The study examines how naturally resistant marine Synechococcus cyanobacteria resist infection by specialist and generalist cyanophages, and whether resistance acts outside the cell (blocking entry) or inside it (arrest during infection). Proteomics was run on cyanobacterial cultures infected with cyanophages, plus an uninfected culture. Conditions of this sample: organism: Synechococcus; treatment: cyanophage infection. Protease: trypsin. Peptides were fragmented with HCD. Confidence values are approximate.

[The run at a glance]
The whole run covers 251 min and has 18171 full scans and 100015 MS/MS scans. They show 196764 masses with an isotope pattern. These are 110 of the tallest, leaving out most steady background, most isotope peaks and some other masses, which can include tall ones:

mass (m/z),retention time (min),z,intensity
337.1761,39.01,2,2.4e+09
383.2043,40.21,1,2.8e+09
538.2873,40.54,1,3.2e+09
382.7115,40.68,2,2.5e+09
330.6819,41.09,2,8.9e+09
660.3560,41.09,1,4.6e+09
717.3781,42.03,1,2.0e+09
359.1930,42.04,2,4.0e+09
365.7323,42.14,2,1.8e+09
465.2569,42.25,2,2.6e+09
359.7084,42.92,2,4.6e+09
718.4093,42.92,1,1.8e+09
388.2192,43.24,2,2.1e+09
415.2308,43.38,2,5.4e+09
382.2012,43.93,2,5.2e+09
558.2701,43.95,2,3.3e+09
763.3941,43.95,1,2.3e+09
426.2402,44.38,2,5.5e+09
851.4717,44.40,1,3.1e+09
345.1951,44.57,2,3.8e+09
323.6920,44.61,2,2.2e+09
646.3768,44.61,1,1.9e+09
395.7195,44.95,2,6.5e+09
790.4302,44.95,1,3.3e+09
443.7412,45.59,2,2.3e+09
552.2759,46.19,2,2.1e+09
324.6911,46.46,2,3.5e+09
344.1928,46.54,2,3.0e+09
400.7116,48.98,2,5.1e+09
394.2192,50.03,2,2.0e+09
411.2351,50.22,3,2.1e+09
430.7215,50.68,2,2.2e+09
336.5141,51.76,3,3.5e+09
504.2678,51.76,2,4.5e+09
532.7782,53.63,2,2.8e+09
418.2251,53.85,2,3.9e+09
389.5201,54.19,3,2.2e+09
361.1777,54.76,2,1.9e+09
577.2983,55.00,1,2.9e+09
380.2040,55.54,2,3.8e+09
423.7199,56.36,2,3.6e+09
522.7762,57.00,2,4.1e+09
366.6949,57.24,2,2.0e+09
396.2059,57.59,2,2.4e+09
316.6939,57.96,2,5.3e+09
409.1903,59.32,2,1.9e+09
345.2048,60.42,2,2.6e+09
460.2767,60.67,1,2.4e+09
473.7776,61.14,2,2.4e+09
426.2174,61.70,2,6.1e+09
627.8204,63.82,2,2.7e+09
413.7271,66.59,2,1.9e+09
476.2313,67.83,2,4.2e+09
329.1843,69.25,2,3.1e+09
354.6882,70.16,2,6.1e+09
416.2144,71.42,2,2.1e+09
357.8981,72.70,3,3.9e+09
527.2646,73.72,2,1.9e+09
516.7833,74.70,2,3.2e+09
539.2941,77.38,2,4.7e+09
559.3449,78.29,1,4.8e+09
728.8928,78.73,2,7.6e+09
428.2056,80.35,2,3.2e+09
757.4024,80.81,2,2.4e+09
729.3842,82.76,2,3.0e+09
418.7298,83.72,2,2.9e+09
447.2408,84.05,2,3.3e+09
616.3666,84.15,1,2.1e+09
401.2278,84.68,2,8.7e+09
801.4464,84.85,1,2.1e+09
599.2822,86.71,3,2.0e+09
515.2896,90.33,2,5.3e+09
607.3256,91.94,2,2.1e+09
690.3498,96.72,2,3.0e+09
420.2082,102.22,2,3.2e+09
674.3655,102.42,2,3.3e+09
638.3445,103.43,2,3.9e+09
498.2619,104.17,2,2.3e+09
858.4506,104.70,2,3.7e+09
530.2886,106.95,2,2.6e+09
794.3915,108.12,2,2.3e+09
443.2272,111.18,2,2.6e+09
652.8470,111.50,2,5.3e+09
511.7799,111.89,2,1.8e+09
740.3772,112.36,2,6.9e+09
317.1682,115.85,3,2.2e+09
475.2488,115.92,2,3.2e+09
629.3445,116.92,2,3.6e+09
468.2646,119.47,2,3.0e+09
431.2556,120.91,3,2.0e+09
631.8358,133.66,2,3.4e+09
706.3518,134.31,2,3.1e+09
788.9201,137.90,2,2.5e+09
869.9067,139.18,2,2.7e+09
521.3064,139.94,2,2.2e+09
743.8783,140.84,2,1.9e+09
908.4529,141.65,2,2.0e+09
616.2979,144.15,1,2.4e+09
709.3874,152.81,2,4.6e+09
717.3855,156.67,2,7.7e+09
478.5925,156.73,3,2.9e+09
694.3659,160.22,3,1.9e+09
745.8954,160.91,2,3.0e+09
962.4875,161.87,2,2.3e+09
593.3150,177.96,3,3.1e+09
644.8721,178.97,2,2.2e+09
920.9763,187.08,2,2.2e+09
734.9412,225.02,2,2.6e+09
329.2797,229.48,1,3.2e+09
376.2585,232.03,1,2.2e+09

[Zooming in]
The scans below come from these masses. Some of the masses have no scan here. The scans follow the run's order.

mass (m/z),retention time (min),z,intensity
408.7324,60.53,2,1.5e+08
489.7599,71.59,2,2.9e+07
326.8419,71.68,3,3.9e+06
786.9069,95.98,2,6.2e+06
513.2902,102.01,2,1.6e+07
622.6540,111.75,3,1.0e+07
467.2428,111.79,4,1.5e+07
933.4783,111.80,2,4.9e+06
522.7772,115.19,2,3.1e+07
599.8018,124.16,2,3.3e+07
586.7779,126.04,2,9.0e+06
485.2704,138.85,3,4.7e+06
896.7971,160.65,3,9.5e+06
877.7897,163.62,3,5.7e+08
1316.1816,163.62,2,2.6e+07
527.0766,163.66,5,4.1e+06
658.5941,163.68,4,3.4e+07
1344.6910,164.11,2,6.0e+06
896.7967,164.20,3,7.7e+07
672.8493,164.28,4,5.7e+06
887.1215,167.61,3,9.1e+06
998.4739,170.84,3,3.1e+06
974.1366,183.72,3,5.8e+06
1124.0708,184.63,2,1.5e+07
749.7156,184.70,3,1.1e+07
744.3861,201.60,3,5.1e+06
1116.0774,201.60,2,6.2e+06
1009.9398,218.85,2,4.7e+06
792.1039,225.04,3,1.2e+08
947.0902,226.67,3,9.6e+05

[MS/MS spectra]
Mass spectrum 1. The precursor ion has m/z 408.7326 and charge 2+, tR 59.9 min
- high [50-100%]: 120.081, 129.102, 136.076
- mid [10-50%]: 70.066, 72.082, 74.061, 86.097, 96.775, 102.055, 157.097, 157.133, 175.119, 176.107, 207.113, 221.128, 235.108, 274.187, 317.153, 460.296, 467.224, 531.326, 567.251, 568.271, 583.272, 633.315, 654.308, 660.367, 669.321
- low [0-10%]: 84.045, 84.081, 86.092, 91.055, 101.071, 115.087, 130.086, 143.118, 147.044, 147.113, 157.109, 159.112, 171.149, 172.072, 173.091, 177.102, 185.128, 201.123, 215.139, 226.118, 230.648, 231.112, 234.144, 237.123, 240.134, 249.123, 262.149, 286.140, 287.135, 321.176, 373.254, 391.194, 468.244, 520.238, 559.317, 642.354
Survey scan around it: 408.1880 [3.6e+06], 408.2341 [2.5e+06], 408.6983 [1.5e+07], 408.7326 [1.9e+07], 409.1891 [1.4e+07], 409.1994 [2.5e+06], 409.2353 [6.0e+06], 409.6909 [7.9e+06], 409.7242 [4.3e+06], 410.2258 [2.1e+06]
Annotated peaks: no ion series assigned
Ranking: no peptide assigned

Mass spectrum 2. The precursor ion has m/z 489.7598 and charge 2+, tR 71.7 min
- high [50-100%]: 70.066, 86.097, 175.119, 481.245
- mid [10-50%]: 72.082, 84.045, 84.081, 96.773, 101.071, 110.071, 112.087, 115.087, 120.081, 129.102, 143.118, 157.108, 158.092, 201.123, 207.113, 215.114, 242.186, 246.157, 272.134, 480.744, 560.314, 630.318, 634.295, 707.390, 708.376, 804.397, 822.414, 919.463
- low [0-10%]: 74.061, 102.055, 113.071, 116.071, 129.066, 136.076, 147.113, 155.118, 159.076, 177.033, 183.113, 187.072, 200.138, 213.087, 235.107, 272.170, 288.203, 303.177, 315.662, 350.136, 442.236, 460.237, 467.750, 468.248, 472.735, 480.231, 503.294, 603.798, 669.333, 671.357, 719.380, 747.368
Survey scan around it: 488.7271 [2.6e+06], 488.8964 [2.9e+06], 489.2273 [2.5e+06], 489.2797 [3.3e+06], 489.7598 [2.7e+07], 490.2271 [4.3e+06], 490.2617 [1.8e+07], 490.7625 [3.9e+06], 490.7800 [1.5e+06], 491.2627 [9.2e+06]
Annotated peaks:
175.119: y(1) +R
560.314: y(5)
707.390: y(6) +F
822.414: y(7) +D
272.134: b(2) +RD
634.295: b(5) +FTN
747.368: b(6) +L
804.397: b(7) +G
157.108: y(1)-H2O
158.092: y(1)-NH3
215.114: y(2)-NH3
442.236: y(4)-NH3
719.380: a(6)
481.245: parent-NH3^2
74.061: imm. T
86.097: imm. L/I
112.087: imm. R-NH3
120.081: imm. F
Ranking:
  RDFTNLGR, 99%

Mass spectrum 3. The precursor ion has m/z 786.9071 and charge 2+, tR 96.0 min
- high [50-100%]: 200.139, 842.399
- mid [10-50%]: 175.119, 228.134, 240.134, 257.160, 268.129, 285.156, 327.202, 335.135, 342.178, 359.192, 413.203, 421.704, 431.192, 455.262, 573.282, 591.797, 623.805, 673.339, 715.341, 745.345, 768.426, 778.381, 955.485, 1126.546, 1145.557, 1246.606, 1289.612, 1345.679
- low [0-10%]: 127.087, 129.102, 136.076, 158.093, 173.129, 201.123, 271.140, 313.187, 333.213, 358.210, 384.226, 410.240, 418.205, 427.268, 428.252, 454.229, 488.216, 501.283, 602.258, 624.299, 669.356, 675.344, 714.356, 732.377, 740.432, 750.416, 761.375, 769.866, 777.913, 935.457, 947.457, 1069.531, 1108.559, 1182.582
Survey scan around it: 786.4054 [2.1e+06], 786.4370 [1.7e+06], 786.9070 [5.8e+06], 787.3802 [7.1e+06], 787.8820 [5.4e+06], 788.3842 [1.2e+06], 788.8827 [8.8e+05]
Annotated peaks:
175.119: y(1) +R
761.375: y(6)
947.457: y(7) +W
1145.557: y(9) +PT
573.282: y(9)^2
1246.606: y(10) +T
623.805: y(10)^2
1345.679: y(11) +V
673.339: y(11)^2
228.134: b(2) +[+57.0215]-AV
327.202: b(3) +V
428.252: b(4) +T
158.093: y(1)-NH3
714.356: y(12)-NH3^2
410.240: b(4)-H2O
200.139: a(2)
Ranking:
  [+57.0215]-AVVTPTWKEEAER, 45%
  something else, 55%

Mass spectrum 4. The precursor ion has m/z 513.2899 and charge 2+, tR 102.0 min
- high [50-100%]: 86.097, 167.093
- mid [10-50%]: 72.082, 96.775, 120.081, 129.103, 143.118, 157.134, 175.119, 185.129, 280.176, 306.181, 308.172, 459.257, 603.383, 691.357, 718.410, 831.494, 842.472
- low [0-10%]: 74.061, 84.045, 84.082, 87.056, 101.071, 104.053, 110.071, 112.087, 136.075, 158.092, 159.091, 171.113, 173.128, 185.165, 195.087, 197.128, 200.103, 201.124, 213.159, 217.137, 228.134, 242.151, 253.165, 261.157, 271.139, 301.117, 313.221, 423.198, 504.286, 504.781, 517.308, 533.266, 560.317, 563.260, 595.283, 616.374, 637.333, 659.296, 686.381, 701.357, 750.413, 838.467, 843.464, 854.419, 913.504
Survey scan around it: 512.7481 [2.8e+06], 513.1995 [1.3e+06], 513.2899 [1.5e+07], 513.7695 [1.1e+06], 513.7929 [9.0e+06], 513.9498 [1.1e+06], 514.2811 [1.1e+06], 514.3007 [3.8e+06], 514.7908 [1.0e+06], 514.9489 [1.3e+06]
Annotated peaks:
175.119: y(1) +R
603.383: y(5)
718.410: y(6) +D
831.494: y(7) +L
308.172: b(2) +H[+57.0215]L
423.198: b(3) +D
637.333: b(5) +LT
750.413: b(6) +L
158.092: y(1)-NH3
167.093: a(1)
280.176: a(2)
504.286: parent-H2O^2
504.781: parent-NH3^2
74.061: imm. T
86.097: imm. L/I
110.071: imm. H
112.087: imm. R-NH3
Ranking:
  H[+57.0215]LDLTLTR, 75%
  [+57.0215]-HLDLTLTR, 15%

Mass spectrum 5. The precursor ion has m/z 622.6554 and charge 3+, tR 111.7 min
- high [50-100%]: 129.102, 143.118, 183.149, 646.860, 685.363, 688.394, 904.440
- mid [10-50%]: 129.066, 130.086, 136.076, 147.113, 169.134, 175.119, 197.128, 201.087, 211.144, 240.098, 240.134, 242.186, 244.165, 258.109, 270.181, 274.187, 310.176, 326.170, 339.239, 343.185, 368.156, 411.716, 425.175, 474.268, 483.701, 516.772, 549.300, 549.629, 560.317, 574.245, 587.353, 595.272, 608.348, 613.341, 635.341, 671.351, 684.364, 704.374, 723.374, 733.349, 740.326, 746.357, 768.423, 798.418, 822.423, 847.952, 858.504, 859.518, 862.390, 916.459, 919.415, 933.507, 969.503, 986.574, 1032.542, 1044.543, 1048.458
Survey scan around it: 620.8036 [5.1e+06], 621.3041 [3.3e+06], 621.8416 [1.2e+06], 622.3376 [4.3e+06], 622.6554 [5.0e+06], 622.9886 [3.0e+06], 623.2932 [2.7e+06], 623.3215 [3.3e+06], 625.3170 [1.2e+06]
Annotated peaks:
175.119: y(1) +R
474.268: y(4) +EVA
685.363: y(6) +PN
343.185: y(6)^2
822.423: y(7) +H
411.716: y(7)^2
969.503: y(8) +F
646.860: y(11)^2 +PLL
704.374: y(12)^2 +D
768.423: y(13)^2 +K
574.245: b(5)
1044.543: b(9)
326.170: internal DPL
Ranking:
  SDQKDPLLFHPNEVAR, 99%

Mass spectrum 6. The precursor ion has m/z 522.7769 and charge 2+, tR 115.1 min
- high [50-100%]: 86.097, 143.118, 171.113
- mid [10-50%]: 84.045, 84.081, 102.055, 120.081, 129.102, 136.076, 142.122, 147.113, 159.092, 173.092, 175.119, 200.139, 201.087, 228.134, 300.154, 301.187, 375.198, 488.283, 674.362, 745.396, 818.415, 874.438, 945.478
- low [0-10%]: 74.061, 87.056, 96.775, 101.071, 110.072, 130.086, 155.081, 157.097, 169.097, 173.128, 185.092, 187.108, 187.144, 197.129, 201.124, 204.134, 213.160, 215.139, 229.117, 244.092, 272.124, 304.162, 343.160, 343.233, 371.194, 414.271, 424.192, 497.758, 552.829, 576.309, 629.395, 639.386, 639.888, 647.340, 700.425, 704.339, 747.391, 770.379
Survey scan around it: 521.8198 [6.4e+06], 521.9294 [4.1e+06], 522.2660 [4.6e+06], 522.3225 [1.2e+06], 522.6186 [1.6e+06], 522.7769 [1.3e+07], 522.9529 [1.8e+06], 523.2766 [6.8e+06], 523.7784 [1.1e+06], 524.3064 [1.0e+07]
Annotated peaks:
175.119: y(1) +R
304.162: y(2) +E
375.198: y(3) +A
488.283: y(4) +L
674.362: y(5) +W
745.396: y(6) +A
874.438: y(7) +E
945.478: y(8) +A
171.113: b(2) +VA
300.154: b(3) +E
371.194: b(4) +A
143.118: a(2)
173.092: internal AE-CO
201.087: internal AE
272.124: internal AEA
84.045: imm. E-H2O
86.097: imm. L/I
102.055: imm. E
159.092: imm. W
Ranking:
  VAEAWLAER, 99%

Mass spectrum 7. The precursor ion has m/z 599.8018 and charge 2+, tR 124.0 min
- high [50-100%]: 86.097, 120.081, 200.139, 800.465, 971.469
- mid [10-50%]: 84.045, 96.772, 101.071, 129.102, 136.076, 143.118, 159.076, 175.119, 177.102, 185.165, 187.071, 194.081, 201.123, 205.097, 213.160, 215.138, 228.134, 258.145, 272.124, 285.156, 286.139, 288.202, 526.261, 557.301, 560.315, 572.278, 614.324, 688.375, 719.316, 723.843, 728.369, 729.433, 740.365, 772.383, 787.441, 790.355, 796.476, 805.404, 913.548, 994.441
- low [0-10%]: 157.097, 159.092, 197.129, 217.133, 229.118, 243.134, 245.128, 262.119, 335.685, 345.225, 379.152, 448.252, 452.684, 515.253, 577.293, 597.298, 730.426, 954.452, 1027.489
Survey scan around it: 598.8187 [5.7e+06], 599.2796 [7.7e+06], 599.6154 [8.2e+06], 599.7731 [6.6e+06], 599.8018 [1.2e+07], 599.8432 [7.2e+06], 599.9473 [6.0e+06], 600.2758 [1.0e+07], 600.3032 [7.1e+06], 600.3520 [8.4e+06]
Annotated peaks:
175.119: y(1) +R
740.365: y(6)
1027.489: y(9) +DAT
286.139: b(3) +GLD
143.118: a(2)
258.145: a(3)
86.097: imm. L/I
136.076: imm. Y
Ranking:
  GLDATTYVAMR isolated at M+1, 35%
  something else, 65%

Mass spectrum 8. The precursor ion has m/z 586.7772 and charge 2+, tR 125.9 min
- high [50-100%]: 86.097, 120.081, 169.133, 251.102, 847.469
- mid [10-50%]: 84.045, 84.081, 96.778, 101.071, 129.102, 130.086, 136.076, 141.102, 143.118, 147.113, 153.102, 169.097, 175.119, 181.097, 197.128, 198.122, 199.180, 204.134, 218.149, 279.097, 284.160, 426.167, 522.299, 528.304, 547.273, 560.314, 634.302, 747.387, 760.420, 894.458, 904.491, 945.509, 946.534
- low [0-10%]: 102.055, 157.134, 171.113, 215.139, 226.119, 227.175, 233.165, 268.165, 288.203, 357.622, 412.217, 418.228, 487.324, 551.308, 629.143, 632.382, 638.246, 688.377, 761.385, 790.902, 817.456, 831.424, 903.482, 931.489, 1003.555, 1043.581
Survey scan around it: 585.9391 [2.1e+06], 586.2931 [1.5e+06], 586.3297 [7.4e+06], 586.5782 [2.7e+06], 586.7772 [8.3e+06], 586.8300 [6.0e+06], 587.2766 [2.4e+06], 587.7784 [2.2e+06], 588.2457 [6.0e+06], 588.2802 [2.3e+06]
Annotated peaks:
147.113: y(1) +K
218.149: y(2) +A
547.273: y(5) +AEE
634.302: y(6) +S
747.387: y(7) +L
894.458: y(8) +F
279.097: b(2) +DY
426.167: b(3) +F
129.102: y(1)-H2O
130.086: y(1)-NH3
251.102: a(2)
84.045: imm. E-H2O
84.081: imm. K-NH3
86.097: imm. L/I
102.055: imm. E
120.081: imm. F
136.076: imm. Y
Ranking:
  DYFLSAEEAK, 99%

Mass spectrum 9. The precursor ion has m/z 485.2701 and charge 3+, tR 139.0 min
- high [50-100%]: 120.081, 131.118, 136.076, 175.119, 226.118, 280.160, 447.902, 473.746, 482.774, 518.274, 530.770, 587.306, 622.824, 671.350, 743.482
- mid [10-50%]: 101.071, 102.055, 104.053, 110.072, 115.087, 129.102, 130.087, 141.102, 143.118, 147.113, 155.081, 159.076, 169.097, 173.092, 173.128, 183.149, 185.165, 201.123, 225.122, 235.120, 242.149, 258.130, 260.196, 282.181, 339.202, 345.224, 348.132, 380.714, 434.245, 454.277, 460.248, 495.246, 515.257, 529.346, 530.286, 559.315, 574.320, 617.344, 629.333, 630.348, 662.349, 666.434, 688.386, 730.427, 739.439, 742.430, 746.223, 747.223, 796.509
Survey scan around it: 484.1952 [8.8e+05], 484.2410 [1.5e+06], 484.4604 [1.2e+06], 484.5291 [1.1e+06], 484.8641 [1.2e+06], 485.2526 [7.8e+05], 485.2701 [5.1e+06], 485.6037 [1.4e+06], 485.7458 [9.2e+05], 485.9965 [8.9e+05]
Annotated peaks:
175.119: y(1) +R
518.274: y(4) +PM[+15.9949]V
617.344: y(5) +V
730.427: y(6) +L
434.245: y(7)^2 +H
482.774: y(8)^2 +P
242.149: b(2) +LQ
454.277: y(4)-CH4SO
666.434: y(6)-CH4SO
662.349: y(11)-NH3^2
225.122: b(2)-NH3
101.071: imm. Q
104.053: imm. M
110.072: imm. H
120.081: imm. F
Ranking:
  LQFTPHLVPM[+15.9949]VR, 99%

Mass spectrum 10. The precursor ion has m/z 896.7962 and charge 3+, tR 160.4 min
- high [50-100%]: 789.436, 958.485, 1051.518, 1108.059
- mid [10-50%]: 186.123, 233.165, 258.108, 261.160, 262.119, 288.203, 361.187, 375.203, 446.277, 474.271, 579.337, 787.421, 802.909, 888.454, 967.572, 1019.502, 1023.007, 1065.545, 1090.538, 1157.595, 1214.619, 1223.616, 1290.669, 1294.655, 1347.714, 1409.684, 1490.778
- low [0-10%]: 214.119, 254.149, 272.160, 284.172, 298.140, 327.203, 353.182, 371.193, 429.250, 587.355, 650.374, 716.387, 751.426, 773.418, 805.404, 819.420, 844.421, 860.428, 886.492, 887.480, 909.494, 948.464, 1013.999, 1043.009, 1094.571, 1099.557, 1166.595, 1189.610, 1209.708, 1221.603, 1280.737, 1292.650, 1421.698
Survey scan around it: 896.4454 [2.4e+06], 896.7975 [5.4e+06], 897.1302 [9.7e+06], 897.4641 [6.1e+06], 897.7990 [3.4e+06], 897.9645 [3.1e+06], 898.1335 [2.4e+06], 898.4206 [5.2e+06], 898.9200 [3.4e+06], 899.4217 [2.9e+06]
Annotated peaks:
579.337: y(4)
650.374: y(5) +A
751.426: y(6) +T
909.494: y(8) +SA
1094.571: y(10) +NA
1347.714: y(13) +GPV
802.909: y(15)^2 +EQ
860.428: y(16)^2 +D
958.485: y(18)^2 +PV
1023.007: y(19)^2 +E
1051.518: y(20)^2 +G
1108.059: y(21)^2 +L
1157.595: y(22)^2 +V
1214.619: y(23)^2 +N
261.160: b(2) +IF
375.203: b(3) +N
474.271: b(4) +V
587.355: b(5) +L
773.418: b(7) +GE
1013.999: y(19)-H2O^2
1043.009: y(20)-NH3^2
1099.557: y(21)-NH3^2
233.165: a(2)
446.277: a(4)
186.123: internal NV-CO
214.119: internal NV
254.149: internal GPV
258.108: internal EQ
262.119: internal FN
327.203: internal NVL
361.187: internal FNV
Ranking:
  IFNVLGEPVDEQGPVNASATAPIH[+57.0215]R, 70%
  something else, 30%

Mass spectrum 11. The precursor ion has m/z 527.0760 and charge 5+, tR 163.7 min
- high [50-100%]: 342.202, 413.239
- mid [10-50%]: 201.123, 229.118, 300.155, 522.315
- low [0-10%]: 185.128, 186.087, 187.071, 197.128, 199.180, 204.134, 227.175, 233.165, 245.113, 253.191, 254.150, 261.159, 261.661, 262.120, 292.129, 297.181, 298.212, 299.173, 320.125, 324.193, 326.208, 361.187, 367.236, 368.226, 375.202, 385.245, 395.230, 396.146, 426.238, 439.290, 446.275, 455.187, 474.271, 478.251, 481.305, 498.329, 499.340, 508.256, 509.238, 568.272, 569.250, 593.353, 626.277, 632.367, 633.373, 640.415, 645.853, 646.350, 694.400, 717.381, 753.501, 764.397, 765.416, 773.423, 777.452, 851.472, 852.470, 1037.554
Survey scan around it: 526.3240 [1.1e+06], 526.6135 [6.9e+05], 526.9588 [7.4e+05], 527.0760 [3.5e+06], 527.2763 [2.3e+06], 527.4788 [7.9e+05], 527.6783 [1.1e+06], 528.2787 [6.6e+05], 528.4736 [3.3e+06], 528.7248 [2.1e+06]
Annotated peaks:
522.315: y(4)
261.661: y(4)^2
593.353: y(5) +A
297.181: y(5)^2
694.400: y(6) +T
852.470: y(8) +SA
1037.554: y(10) +NA
645.853: y(13)^2 +GPV
261.159: b(2) +IF
375.202: b(3) +N
474.271: b(4) +V
773.423: b(7) +LGE
233.165: a(2)
446.275: a(4)
646.350: y(13)^2 isotope
Ranking:
  IFNVLGEPVDEQGPVNASATAPIHR, 90%

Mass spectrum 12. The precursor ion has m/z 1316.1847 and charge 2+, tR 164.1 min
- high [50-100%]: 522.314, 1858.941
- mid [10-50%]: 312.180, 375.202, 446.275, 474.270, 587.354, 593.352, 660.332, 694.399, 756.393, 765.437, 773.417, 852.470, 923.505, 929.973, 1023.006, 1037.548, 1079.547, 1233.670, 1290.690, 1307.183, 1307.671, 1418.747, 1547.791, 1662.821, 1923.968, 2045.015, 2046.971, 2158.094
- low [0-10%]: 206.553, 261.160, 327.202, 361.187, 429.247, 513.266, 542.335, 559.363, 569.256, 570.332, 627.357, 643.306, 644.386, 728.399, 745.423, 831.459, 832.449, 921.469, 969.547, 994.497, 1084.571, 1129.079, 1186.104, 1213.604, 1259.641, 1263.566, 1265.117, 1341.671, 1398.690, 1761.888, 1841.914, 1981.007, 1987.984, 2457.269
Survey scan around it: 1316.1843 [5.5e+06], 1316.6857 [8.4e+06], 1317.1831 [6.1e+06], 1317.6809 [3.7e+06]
Same neutral mass as scan 11, in a different charge state and at about the same time. Recurring here: that scan's b(3), b(4), b(7), y(4), y(5), y(6), y(8) and y(10).
Annotated peaks:
312.180: y(2) +HR
522.314: y(4) +PI
593.352: y(5) +A
694.399: y(6) +T
765.437: y(7) +A
852.470: y(8) +S
923.505: y(9) +A
1037.548: y(10) +N
1233.670: y(12) +PV
1290.690: y(13) +G
1418.747: y(14) +Q
1547.791: y(15) +E
1662.821: y(16) +D
1761.888: y(17) +V
1858.941: y(18) +P
929.973: y(18)^2
1987.984: y(19) +E
994.497: y(19)^2
2045.015: y(20) +G
1023.006: y(20)^2
2158.094: y(21) +L
1079.547: y(21)^2
1129.079: y(22)^2 +V
1186.104: y(23)^2 +N
1259.641: y(24)^2 +F
261.160: b(2) +IF
375.202: b(3) +N
474.270: b(4) +V
587.354: b(5) +L
773.417: b(7) +GE
969.547: b(9) +PV
1084.571: b(10) +D
1213.604: b(11) +E
1341.671: b(12) +Q
1398.690: b(13) +G
1841.914: y(18)-NH3
921.469: y(18)-NH3^2
570.332: b(5)-NH3
756.393: b(7)-NH3
446.275: a(4)
559.363: a(5)
745.423: a(7)
1307.183: parent-H2O^2
1307.671: parent-NH3^2
327.202: internal NVL
361.187: internal FNV
569.256: internal PVDEQ
Ranking:
  IFNVLGEPVDEQGPVNASATAPIHR, 99%

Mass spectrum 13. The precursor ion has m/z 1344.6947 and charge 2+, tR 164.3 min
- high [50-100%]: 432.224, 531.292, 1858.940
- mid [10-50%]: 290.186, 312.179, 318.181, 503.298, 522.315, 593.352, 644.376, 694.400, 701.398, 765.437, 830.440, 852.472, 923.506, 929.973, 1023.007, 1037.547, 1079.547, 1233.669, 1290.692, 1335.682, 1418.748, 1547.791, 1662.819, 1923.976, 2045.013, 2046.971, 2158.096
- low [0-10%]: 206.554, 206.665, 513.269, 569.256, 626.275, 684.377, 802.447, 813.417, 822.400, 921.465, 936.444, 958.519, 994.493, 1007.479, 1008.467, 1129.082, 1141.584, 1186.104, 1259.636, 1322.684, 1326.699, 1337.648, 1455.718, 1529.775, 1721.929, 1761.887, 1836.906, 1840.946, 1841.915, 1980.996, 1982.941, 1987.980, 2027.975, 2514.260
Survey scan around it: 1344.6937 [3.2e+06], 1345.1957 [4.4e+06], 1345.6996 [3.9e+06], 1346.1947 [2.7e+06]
Relative to scan 12, the neutral mass is about 57.02 Da heavier. Shared peaks include scan 12's y(19)^2, y(20), y(20)^2, y(21), y(21)^2, y(22)^2, y(23)^2 and y(24)^2. Moved by the same mass: scan 12's b(2) to 318.181, b(3) to 432.224, b(4) to 531.292, b(5) to 644.376, b(7) to 830.440.
Annotated peaks:
312.179: y(2) +HR
522.315: y(4) +PI
593.352: y(5) +A
694.400: y(6) +T
765.437: y(7) +A
852.472: y(8) +S
923.506: y(9) +A
1037.547: y(10) +N
1233.669: y(12) +PV
1290.692: y(13) +G
1418.748: y(14) +Q
1547.791: y(15) +E
1662.819: y(16) +D
1761.887: y(17) +V
1858.940: y(18) +P
929.973: y(18)^2
1987.980: y(19) +E
994.493: y(19)^2
2045.013: y(20) +G
1023.007: y(20)^2
2158.096: y(21) +L
1079.547: y(21)^2
1129.082: y(22)^2 +V
1186.104: y(23)^2 +N
1259.636: y(24)^2 +F
318.181: b(2) +[+57.0215]-IF
432.224: b(3) +N
531.292: b(4) +V
644.376: b(5) +L
701.398: b(6) +G
830.440: b(7) +E
1141.584: b(10) +PVD
1455.718: b(13) +EQG
1836.906: b(17)
2514.260: b(24)
1529.775: y(15)-H2O
1841.915: y(18)-NH3
921.465: y(18)-NH3^2
2027.975: y(20)-NH3
684.377: b(6)-NH3
813.417: b(7)-NH3
290.186: a(2)
503.298: a(4)
802.447: a(7)
1335.682: parent-H2O^2
569.256: internal PVDEQ
626.275: internal PVDEQG
Ranking:
  [+57.0215]-IFNVLGEPVDEQGPVNASATAPIHR, 90%

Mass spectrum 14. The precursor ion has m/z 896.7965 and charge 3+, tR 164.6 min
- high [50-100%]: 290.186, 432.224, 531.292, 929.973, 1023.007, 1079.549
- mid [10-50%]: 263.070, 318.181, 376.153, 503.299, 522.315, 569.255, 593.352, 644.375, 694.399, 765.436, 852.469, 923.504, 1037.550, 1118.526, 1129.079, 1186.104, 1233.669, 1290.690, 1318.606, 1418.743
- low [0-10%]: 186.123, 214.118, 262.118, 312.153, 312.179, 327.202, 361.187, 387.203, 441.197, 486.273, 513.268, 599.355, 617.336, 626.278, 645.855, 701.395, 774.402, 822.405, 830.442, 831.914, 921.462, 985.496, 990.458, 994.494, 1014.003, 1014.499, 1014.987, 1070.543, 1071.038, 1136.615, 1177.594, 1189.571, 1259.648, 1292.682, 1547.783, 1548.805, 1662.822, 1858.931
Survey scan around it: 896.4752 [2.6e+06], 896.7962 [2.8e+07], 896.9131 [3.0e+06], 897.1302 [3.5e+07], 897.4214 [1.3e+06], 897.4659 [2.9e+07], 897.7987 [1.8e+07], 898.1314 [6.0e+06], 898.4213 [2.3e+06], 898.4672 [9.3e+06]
Same neutral mass as scan 13, in a different charge state and at about the same time. The peaks in common include that scan's y(18), y(18)^2, y(19)^2, y(20)^2, y(21)^2, y(22)^2, y(23)^2 and y(24)^2.
Annotated peaks:
312.179: y(2) +HR
522.315: y(4) +PI
593.352: y(5) +A
694.399: y(6) +T
765.436: y(7) +A
852.469: y(8) +S
923.504: y(9) +A
1037.550: y(10) +N
1136.615: y(11) +V
1233.669: y(12) +P
617.336: y(12)^2
1290.690: y(13) +G
645.855: y(13)^2
1418.743: y(14) +Q
1547.783: y(15) +E
774.402: y(15)^2
1662.822: y(16) +D
831.914: y(16)^2
1858.931: y(18) +PV
929.973: y(18)^2
994.494: y(19)^2 +E
1023.007: y(20)^2 +G
1079.549: y(21)^2 +L
1129.079: y(22)^2 +V
1186.104: y(23)^2 +N
1259.648: y(24)^2 +F
318.181: b(2) +[+57.0215]-IF
432.224: b(3) +N
531.292: b(4) +V
644.375: b(5) +L
701.395: b(6) +G
830.442: b(7) +E
921.462: y(18)-NH3^2
985.496: y(19)-H2O^2
1014.003: y(20)-H2O^2
1014.499: y(20)-NH3^2
1070.543: y(21)-H2O^2
1071.038: y(21)-NH3^2
1177.594: y(23)-NH3^2
290.186: a(2)
503.299: a(4)
186.123: internal NV-CO
214.118: internal NV
262.118: internal FN
312.153: internal PVD
327.202: internal NVL
361.187: internal FNV
441.197: internal EPVD
569.255: internal PVDEQ
626.278: internal PVDEQG
Ranking:
  [+57.0215]-IFNVLGEPVDEQGPVNASATAPIHR, 85%
  something else, 15%

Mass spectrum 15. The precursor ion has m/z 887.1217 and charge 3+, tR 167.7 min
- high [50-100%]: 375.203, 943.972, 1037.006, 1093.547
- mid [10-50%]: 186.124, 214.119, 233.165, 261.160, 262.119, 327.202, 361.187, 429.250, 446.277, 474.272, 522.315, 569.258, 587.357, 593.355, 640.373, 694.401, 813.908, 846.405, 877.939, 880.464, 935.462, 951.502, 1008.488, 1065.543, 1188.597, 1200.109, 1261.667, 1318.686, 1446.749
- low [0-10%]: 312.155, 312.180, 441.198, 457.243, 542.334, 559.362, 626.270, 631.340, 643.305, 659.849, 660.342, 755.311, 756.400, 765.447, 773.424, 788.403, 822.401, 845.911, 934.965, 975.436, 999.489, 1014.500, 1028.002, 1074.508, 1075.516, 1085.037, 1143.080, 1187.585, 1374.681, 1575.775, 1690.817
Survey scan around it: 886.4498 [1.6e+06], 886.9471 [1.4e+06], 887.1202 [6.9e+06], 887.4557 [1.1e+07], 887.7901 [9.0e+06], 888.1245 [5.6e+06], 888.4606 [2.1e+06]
Against scan 12, the neutral mass is about 27.99 Da heavier. Shared peaks include that scan's b(3), b(4), b(5), b(7), y(2), y(4), y(5) and y(6). Shifted by that mass: scan 12's y(8) to 880.464, y(9) to 951.502, y(10) to 1065.543, y(12) to 1261.667, y(13) to 1318.686.
Annotated peaks:
312.180: y(2) +HR
522.315: y(4) +PI
593.355: y(5) +A
694.401: y(6) +T
880.464: y(8) +S[+27.9949]A
951.502: y(9) +A
1065.543: y(10) +N
1261.667: y(12) +PV
631.340: y(12)^2
1318.686: y(13) +G
659.849: y(13)^2
1446.749: y(14) +Q
788.403: y(15)^2 +E
1690.817: y(16) +D
845.911: y(16)^2
943.972: y(18)^2 +PV
1008.488: y(19)^2 +E
1037.006: y(20)^2 +G
1093.547: y(21)^2 +L
1143.080: y(22)^2 +V
1200.109: y(23)^2 +N
261.160: b(2) +IF
375.203: b(3) +N
474.272: b(4) +V
587.357: b(5) +L
773.424: b(7) +GE
934.965: y(18)-H2O^2
935.462: y(18)-NH3^2
999.489: y(19)-H2O^2
1028.002: y(20)-H2O^2
1085.037: y(21)-NH3^2
457.243: b(4)-NH3
756.400: b(7)-NH3
233.165: a(2)
446.277: a(4)
559.362: a(5)
186.124: internal NV-CO
214.119: internal NV
262.119: internal FN
312.155: internal PVD
327.202: internal NVL
361.187: internal FNV
441.198: internal EPVD
569.258: internal PVDEQ
846.405: y(16)^2 isotope
Ranking:
  IFNVLGEPVDEQGPVNAS[+27.9949]ATAPIHR, 90%

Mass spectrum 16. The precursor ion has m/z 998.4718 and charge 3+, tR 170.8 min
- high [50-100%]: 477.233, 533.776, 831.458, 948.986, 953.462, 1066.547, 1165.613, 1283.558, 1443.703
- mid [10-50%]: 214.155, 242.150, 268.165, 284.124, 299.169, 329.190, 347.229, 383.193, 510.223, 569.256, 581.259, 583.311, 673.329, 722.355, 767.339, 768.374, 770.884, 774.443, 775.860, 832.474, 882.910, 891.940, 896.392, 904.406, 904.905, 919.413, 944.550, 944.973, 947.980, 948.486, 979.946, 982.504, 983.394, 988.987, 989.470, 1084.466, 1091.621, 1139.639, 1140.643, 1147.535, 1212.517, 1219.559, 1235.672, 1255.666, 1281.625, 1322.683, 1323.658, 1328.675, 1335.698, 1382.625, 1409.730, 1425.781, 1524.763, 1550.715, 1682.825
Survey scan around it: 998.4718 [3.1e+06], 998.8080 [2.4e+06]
Annotated peaks:
510.223: y(4)
581.259: y(5) +A
767.339: y(6) +W
1084.466: y(9) +TSE
1212.517: y(10) +Q
1283.558: y(11) +A
1382.625: y(12) +V
1550.715: y(14) +PA
775.860: y(14)^2
242.150: b(2) +[+57.0215]-AL
299.169: b(3) +G
768.374: b(7)
953.462: b(9) +GQ
477.233: b(9)^2
1066.547: b(10) +L
533.776: b(10)^2
1165.613: b(11) +V
583.311: b(11)^2
1328.675: b(12) +Y
1443.703: b(13) +D
722.355: b(13)^2
770.884: b(14)^2 +P
919.413: y(8)-CH4SO
1219.559: y(11)-CH4SO
214.155: a(2)
268.165: internal PAV
284.124: internal DPA
383.193: internal DPAV
Ranking:
  [+57.0215]-ALGGHFQGQLVYDPAVAQTSEWADM[+15.9949]TK, 25%
  ALGGH[+57.0215]FQGQLVYDPAVAQTSEWADM[+15.9949]TK, 25%
  something else, 50%

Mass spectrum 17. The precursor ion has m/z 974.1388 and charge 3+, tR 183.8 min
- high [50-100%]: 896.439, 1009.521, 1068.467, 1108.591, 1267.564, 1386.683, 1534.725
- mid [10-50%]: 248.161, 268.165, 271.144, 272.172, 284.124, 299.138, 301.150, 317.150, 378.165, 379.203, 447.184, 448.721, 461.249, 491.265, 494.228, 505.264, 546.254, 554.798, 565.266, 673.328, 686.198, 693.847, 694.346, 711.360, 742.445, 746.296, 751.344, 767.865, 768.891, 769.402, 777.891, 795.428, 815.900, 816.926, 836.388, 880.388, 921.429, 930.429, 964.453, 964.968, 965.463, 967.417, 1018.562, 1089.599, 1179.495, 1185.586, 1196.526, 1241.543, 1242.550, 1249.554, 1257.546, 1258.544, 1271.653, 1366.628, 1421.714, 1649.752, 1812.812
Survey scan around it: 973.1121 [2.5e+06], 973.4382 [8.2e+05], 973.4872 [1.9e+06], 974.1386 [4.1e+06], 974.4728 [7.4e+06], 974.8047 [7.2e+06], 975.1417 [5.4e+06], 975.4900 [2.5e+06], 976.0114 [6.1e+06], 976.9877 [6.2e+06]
Annotated peaks:
248.161: y(2) +TK
379.203: y(3) +M
494.228: y(4) +D
565.266: y(5) +A
751.344: y(6) +W
880.388: y(7) +E
967.417: y(8) +S
1068.467: y(9) +T
1196.526: y(10) +Q
1267.564: y(11) +A
1366.628: y(12) +V
1534.725: y(14) +PA
767.865: y(14)^2
1649.752: y(15) +D
1812.812: y(16) +Y
711.360: b(7)
896.439: b(9) +GQ
448.721: b(9)^2
1009.521: b(10) +L
505.264: b(10)^2
1108.591: b(11) +V
554.798: b(11)^2
1271.653: b(12) +Y
1386.683: b(13) +D
693.847: b(13)^2
777.891: b(15)^2 +PA
1179.495: y(10)-NH3
1249.554: y(11)-H2O
768.891: b(15)-H2O^2
268.165: internal PAV
284.124: internal DPA
301.150: internal AQT
378.165: internal VYD
694.346: b(13)^2 isotope
Ranking:
  ALGGHFQGQLVYDPAVAQTSEWADMTK, 99%

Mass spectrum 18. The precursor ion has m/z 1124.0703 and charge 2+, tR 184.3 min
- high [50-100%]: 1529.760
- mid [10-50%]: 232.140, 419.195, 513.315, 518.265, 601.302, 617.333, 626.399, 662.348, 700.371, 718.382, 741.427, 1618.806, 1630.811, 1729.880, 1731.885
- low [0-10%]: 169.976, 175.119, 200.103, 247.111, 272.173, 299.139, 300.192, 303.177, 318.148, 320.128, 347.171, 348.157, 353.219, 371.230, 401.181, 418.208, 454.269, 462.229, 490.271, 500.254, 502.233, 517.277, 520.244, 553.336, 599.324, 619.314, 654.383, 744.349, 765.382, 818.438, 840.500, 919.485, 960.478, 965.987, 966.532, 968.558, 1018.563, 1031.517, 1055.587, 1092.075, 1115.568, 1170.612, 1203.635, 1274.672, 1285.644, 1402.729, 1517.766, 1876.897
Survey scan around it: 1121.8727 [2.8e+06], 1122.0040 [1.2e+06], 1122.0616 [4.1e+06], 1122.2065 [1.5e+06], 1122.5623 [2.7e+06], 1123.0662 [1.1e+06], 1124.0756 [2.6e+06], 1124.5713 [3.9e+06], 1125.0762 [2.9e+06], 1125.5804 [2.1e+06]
Annotated peaks:
175.119: y(1) +R
232.140: y(2) +G
303.177: y(3) +A
513.315: y(5) +PL
626.399: y(6) +L
741.427: y(7) +D
840.500: y(8) +V
968.558: y(10) +GA
1055.587: y(11) +S
1170.612: y(12) +D
1285.644: y(13) +D
1529.760: y(15) +PF
765.382: y(15)^2
1630.811: y(16) +T
1729.880: y(17) +V
1876.897: y(18) +M[+15.9949]
300.192: b(3) +VVT
371.230: b(4) +A
518.265: b(5) +M[+15.9949]
617.333: b(6) +V
718.382: b(7) +T
353.219: b(4)-H2O
454.269: b(5)-CH4SO
500.254: b(5)-H2O
553.336: b(6)-CH4SO
599.324: b(6)-H2O
654.383: b(7)-CH4SO
700.371: b(7)-H2O
490.271: a(5)
1092.075: parent-CH4SO^2
247.111: internal M[+15.9949]V
318.148: internal AM[+15.9949]V
320.128: internal TAM[+15.9949]
348.157: internal M[+15.9949]VT
419.195: internal VTAM[+15.9949]
Ranking:
  VVTAM[+15.9949]VTPFDDSGAVDLPLAGR, 99%

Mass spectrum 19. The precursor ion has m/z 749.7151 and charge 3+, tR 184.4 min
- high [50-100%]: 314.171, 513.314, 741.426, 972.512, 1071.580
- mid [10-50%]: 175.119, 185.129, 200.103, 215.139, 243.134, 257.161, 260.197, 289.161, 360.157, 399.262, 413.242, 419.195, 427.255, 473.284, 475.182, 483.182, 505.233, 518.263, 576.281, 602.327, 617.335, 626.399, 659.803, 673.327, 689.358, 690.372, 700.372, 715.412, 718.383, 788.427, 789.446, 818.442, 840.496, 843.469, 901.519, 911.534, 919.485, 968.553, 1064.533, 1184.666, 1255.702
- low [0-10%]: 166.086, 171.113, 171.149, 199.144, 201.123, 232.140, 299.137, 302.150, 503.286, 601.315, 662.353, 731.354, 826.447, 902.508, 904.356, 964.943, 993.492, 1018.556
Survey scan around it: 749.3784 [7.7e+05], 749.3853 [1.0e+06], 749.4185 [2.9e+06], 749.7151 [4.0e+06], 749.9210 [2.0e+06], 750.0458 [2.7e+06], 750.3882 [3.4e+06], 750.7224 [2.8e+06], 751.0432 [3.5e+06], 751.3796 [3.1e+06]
The same neutral mass as scan 18, at another charge and at about the same time. The peaks in common include scan 18's b(7), y(1), y(2), y(5), y(6), y(7), y(8) and y(10).
Annotated peaks:
175.119: y(1) +R
232.140: y(2) +G
513.314: y(5) +PLA
257.161: y(5)^2
626.399: y(6) +L
741.426: y(7) +D
840.496: y(8) +V
911.534: y(9) +A
968.553: y(10) +G
199.144: b(2) +VV
518.263: b(5) +TAM[+15.9949]
617.335: b(6) +V
718.383: b(7) +T
700.372: b(7)-H2O
171.149: a(2)
360.157: internal PFD
419.195: internal VTAM[+15.9949]
475.182: internal PFDD
Ranking:
  VVTAM[+15.9949]VTPFDDSGAVDLPLAGR, 99%

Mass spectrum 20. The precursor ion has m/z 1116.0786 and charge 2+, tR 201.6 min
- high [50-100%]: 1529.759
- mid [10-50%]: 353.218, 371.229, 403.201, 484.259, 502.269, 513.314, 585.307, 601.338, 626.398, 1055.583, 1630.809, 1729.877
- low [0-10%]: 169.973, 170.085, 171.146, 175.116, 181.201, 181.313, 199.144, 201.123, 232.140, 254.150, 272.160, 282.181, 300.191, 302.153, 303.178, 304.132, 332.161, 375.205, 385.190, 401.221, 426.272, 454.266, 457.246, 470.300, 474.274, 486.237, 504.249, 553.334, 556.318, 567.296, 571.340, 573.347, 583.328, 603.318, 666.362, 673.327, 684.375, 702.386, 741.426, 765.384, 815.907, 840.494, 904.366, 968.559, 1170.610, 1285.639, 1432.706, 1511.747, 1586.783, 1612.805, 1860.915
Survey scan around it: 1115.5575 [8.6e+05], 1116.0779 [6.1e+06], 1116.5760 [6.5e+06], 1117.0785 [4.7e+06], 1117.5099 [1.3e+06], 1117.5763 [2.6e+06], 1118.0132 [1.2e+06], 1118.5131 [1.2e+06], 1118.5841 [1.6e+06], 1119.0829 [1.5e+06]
Against scan 19, the neutral mass is about 15.98 Da lighter. Shared peaks include that scan's b(2), y(1), y(2), y(5), y(6), y(7), y(8) and y(10). Moved by the same mass: that scan's b(7) to 702.386.
Annotated peaks:
175.116: y(1) +R
232.140: y(2) +G
303.178: y(3) +A
513.314: y(5) +PL
626.398: y(6) +L
741.426: y(7) +D
840.494: y(8) +V
968.559: y(10) +GA
1055.583: y(11) +S
1170.610: y(12) +D
1285.639: y(13) +D
1432.706: y(14) +F
1529.759: y(15) +P
765.384: y(15)^2
1630.809: y(16) +T
815.907: y(16)^2
1729.877: y(17) +V
1860.915: y(18) +M
199.144: b(2) +VV
300.191: b(3) +T
371.229: b(4) +A
502.269: b(5) +M
601.338: b(6) +V
702.386: b(7) +T
1511.747: y(15)-H2O
1612.805: y(16)-H2O
282.181: b(3)-H2O
353.218: b(4)-H2O
484.259: b(5)-H2O
583.328: b(6)-H2O
684.375: b(7)-H2O
474.274: a(5)
573.347: a(6)
201.123: internal VT
254.150: internal VTA-H2O
272.160: internal VTA
302.153: internal AMV
304.132: internal TAM
403.201: internal VTAM
Ranking:
  VVTAMVTPFDDSGAVDLPLAGR, 99%

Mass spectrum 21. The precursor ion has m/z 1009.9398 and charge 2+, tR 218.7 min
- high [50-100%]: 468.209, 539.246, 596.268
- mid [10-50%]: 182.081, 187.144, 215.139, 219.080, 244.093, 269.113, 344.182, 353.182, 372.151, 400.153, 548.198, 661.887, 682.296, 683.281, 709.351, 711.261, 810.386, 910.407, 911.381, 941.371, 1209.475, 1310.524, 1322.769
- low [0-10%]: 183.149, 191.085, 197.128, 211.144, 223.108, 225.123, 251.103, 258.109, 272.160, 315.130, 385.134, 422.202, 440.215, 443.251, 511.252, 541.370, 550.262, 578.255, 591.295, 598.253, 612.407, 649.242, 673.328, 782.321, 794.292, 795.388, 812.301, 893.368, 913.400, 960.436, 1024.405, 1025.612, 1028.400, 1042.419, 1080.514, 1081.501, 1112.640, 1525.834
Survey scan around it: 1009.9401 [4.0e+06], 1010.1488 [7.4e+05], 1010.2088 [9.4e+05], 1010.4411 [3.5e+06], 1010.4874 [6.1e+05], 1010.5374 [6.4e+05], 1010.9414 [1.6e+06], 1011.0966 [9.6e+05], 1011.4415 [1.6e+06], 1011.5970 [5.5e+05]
Annotated peaks: no ion series assigned
Ranking: not identified

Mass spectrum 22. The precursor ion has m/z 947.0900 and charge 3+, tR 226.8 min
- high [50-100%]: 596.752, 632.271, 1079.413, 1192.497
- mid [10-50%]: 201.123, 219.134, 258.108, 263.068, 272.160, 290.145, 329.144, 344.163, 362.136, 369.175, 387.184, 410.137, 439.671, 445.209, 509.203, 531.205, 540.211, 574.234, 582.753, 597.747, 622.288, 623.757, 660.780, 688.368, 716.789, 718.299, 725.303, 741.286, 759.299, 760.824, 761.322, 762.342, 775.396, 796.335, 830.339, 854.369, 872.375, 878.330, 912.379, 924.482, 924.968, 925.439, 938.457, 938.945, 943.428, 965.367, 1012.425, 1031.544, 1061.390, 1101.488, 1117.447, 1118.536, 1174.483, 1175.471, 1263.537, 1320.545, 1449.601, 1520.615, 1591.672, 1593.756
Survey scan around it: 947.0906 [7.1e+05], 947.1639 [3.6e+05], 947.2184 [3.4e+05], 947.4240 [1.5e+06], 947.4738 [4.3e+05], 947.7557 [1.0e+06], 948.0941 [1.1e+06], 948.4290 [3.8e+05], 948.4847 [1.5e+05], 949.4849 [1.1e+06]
Annotated peaks:
219.134: y(2) +IS
344.163: b(3) +M[+15.9949]PV
445.209: b(4) +T
718.299: b(7) +TGD
878.330: b(8) +C[+57.0215]
965.367: b(9) +S
1079.413: b(10) +N
1192.497: b(11) +I
1263.537: b(12) +A
1320.545: b(13) +G
1449.601: b(14) +E
1520.615: b(15) +A
1591.672: b(16) +A
201.123: y(2)-H2O
272.160: y(3)-H2O
1061.390: b(10)-H2O
1174.483: b(11)-H2O
1175.471: b(11)-NH3
258.108: internal AGE
329.144: internal AGEA
362.136: internal DM[+15.9949]V
410.137: internal FDM[+15.9949]
509.203: internal FDM[+15.9949]V
Ranking:
  M[+15.9949]PVTTGDC[+57.0215]SNIAGEAASYFDM[+15.9949]VISAIS, 99%

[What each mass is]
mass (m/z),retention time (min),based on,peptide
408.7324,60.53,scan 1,not assigned
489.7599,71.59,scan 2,RDFTNLGR
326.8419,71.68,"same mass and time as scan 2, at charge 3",RDFTNLGR
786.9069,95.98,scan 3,[+57.0215]-AVVTPTWKEEAER (only a guess)
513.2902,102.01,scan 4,H[+57.0215]LDLTLTR (site uncertain)
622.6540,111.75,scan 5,SDQKDPLLFHPNEVAR
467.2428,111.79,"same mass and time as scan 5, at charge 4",SDQKDPLLFHPNEVAR
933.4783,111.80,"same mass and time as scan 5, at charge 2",SDQKDPLLFHPNEVAR
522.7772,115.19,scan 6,VAEAWLAER
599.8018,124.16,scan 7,GLDATTYVAMR isolated at M+1 (only a guess)
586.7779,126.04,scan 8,DYFLSAEEAK
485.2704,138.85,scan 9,LQFTPHLVPM[+15.9949]VR
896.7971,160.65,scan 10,IFNVLGEPVDEQGPVNASATAPIH[+57.0215]R (uncertain)
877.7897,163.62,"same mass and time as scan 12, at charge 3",IFNVLGEPVDEQGPVNASATAPIHR
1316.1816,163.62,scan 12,IFNVLGEPVDEQGPVNASATAPIHR
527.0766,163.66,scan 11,IFNVLGEPVDEQGPVNASATAPIHR
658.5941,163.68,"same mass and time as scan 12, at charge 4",IFNVLGEPVDEQGPVNASATAPIHR
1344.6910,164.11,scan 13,[+57.0215]-IFNVLGEPVDEQGPVNASATAPIHR
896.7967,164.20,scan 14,[+57.0215]-IFNVLGEPVDEQGPVNASATAPIHR
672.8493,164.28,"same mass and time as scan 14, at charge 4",[+57.0215]-IFNVLGEPVDEQGPVNASATAPIHR
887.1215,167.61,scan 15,IFNVLGEPVDEQGPVNAS[+27.9949]ATAPIHR
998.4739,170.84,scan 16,[+57.0215]-ALGGHFQGQLVYDPAVAQTSEWADM[+15.9949]TK (only a guess)
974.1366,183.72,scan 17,ALGGHFQGQLVYDPAVAQTSEWADMTK
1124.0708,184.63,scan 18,VVTAM[+15.9949]VTPFDDSGAVDLPLAGR
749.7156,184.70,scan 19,VVTAM[+15.9949]VTPFDDSGAVDLPLAGR
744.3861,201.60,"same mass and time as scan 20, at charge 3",VVTAMVTPFDDSGAVDLPLAGR
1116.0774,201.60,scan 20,VVTAMVTPFDDSGAVDLPLAGR
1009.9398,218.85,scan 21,not assigned
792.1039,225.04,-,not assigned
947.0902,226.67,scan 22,M[+15.9949]PVTTGDC[+57.0215]SNIAGEAASYFDM[+15.9949]VISAIS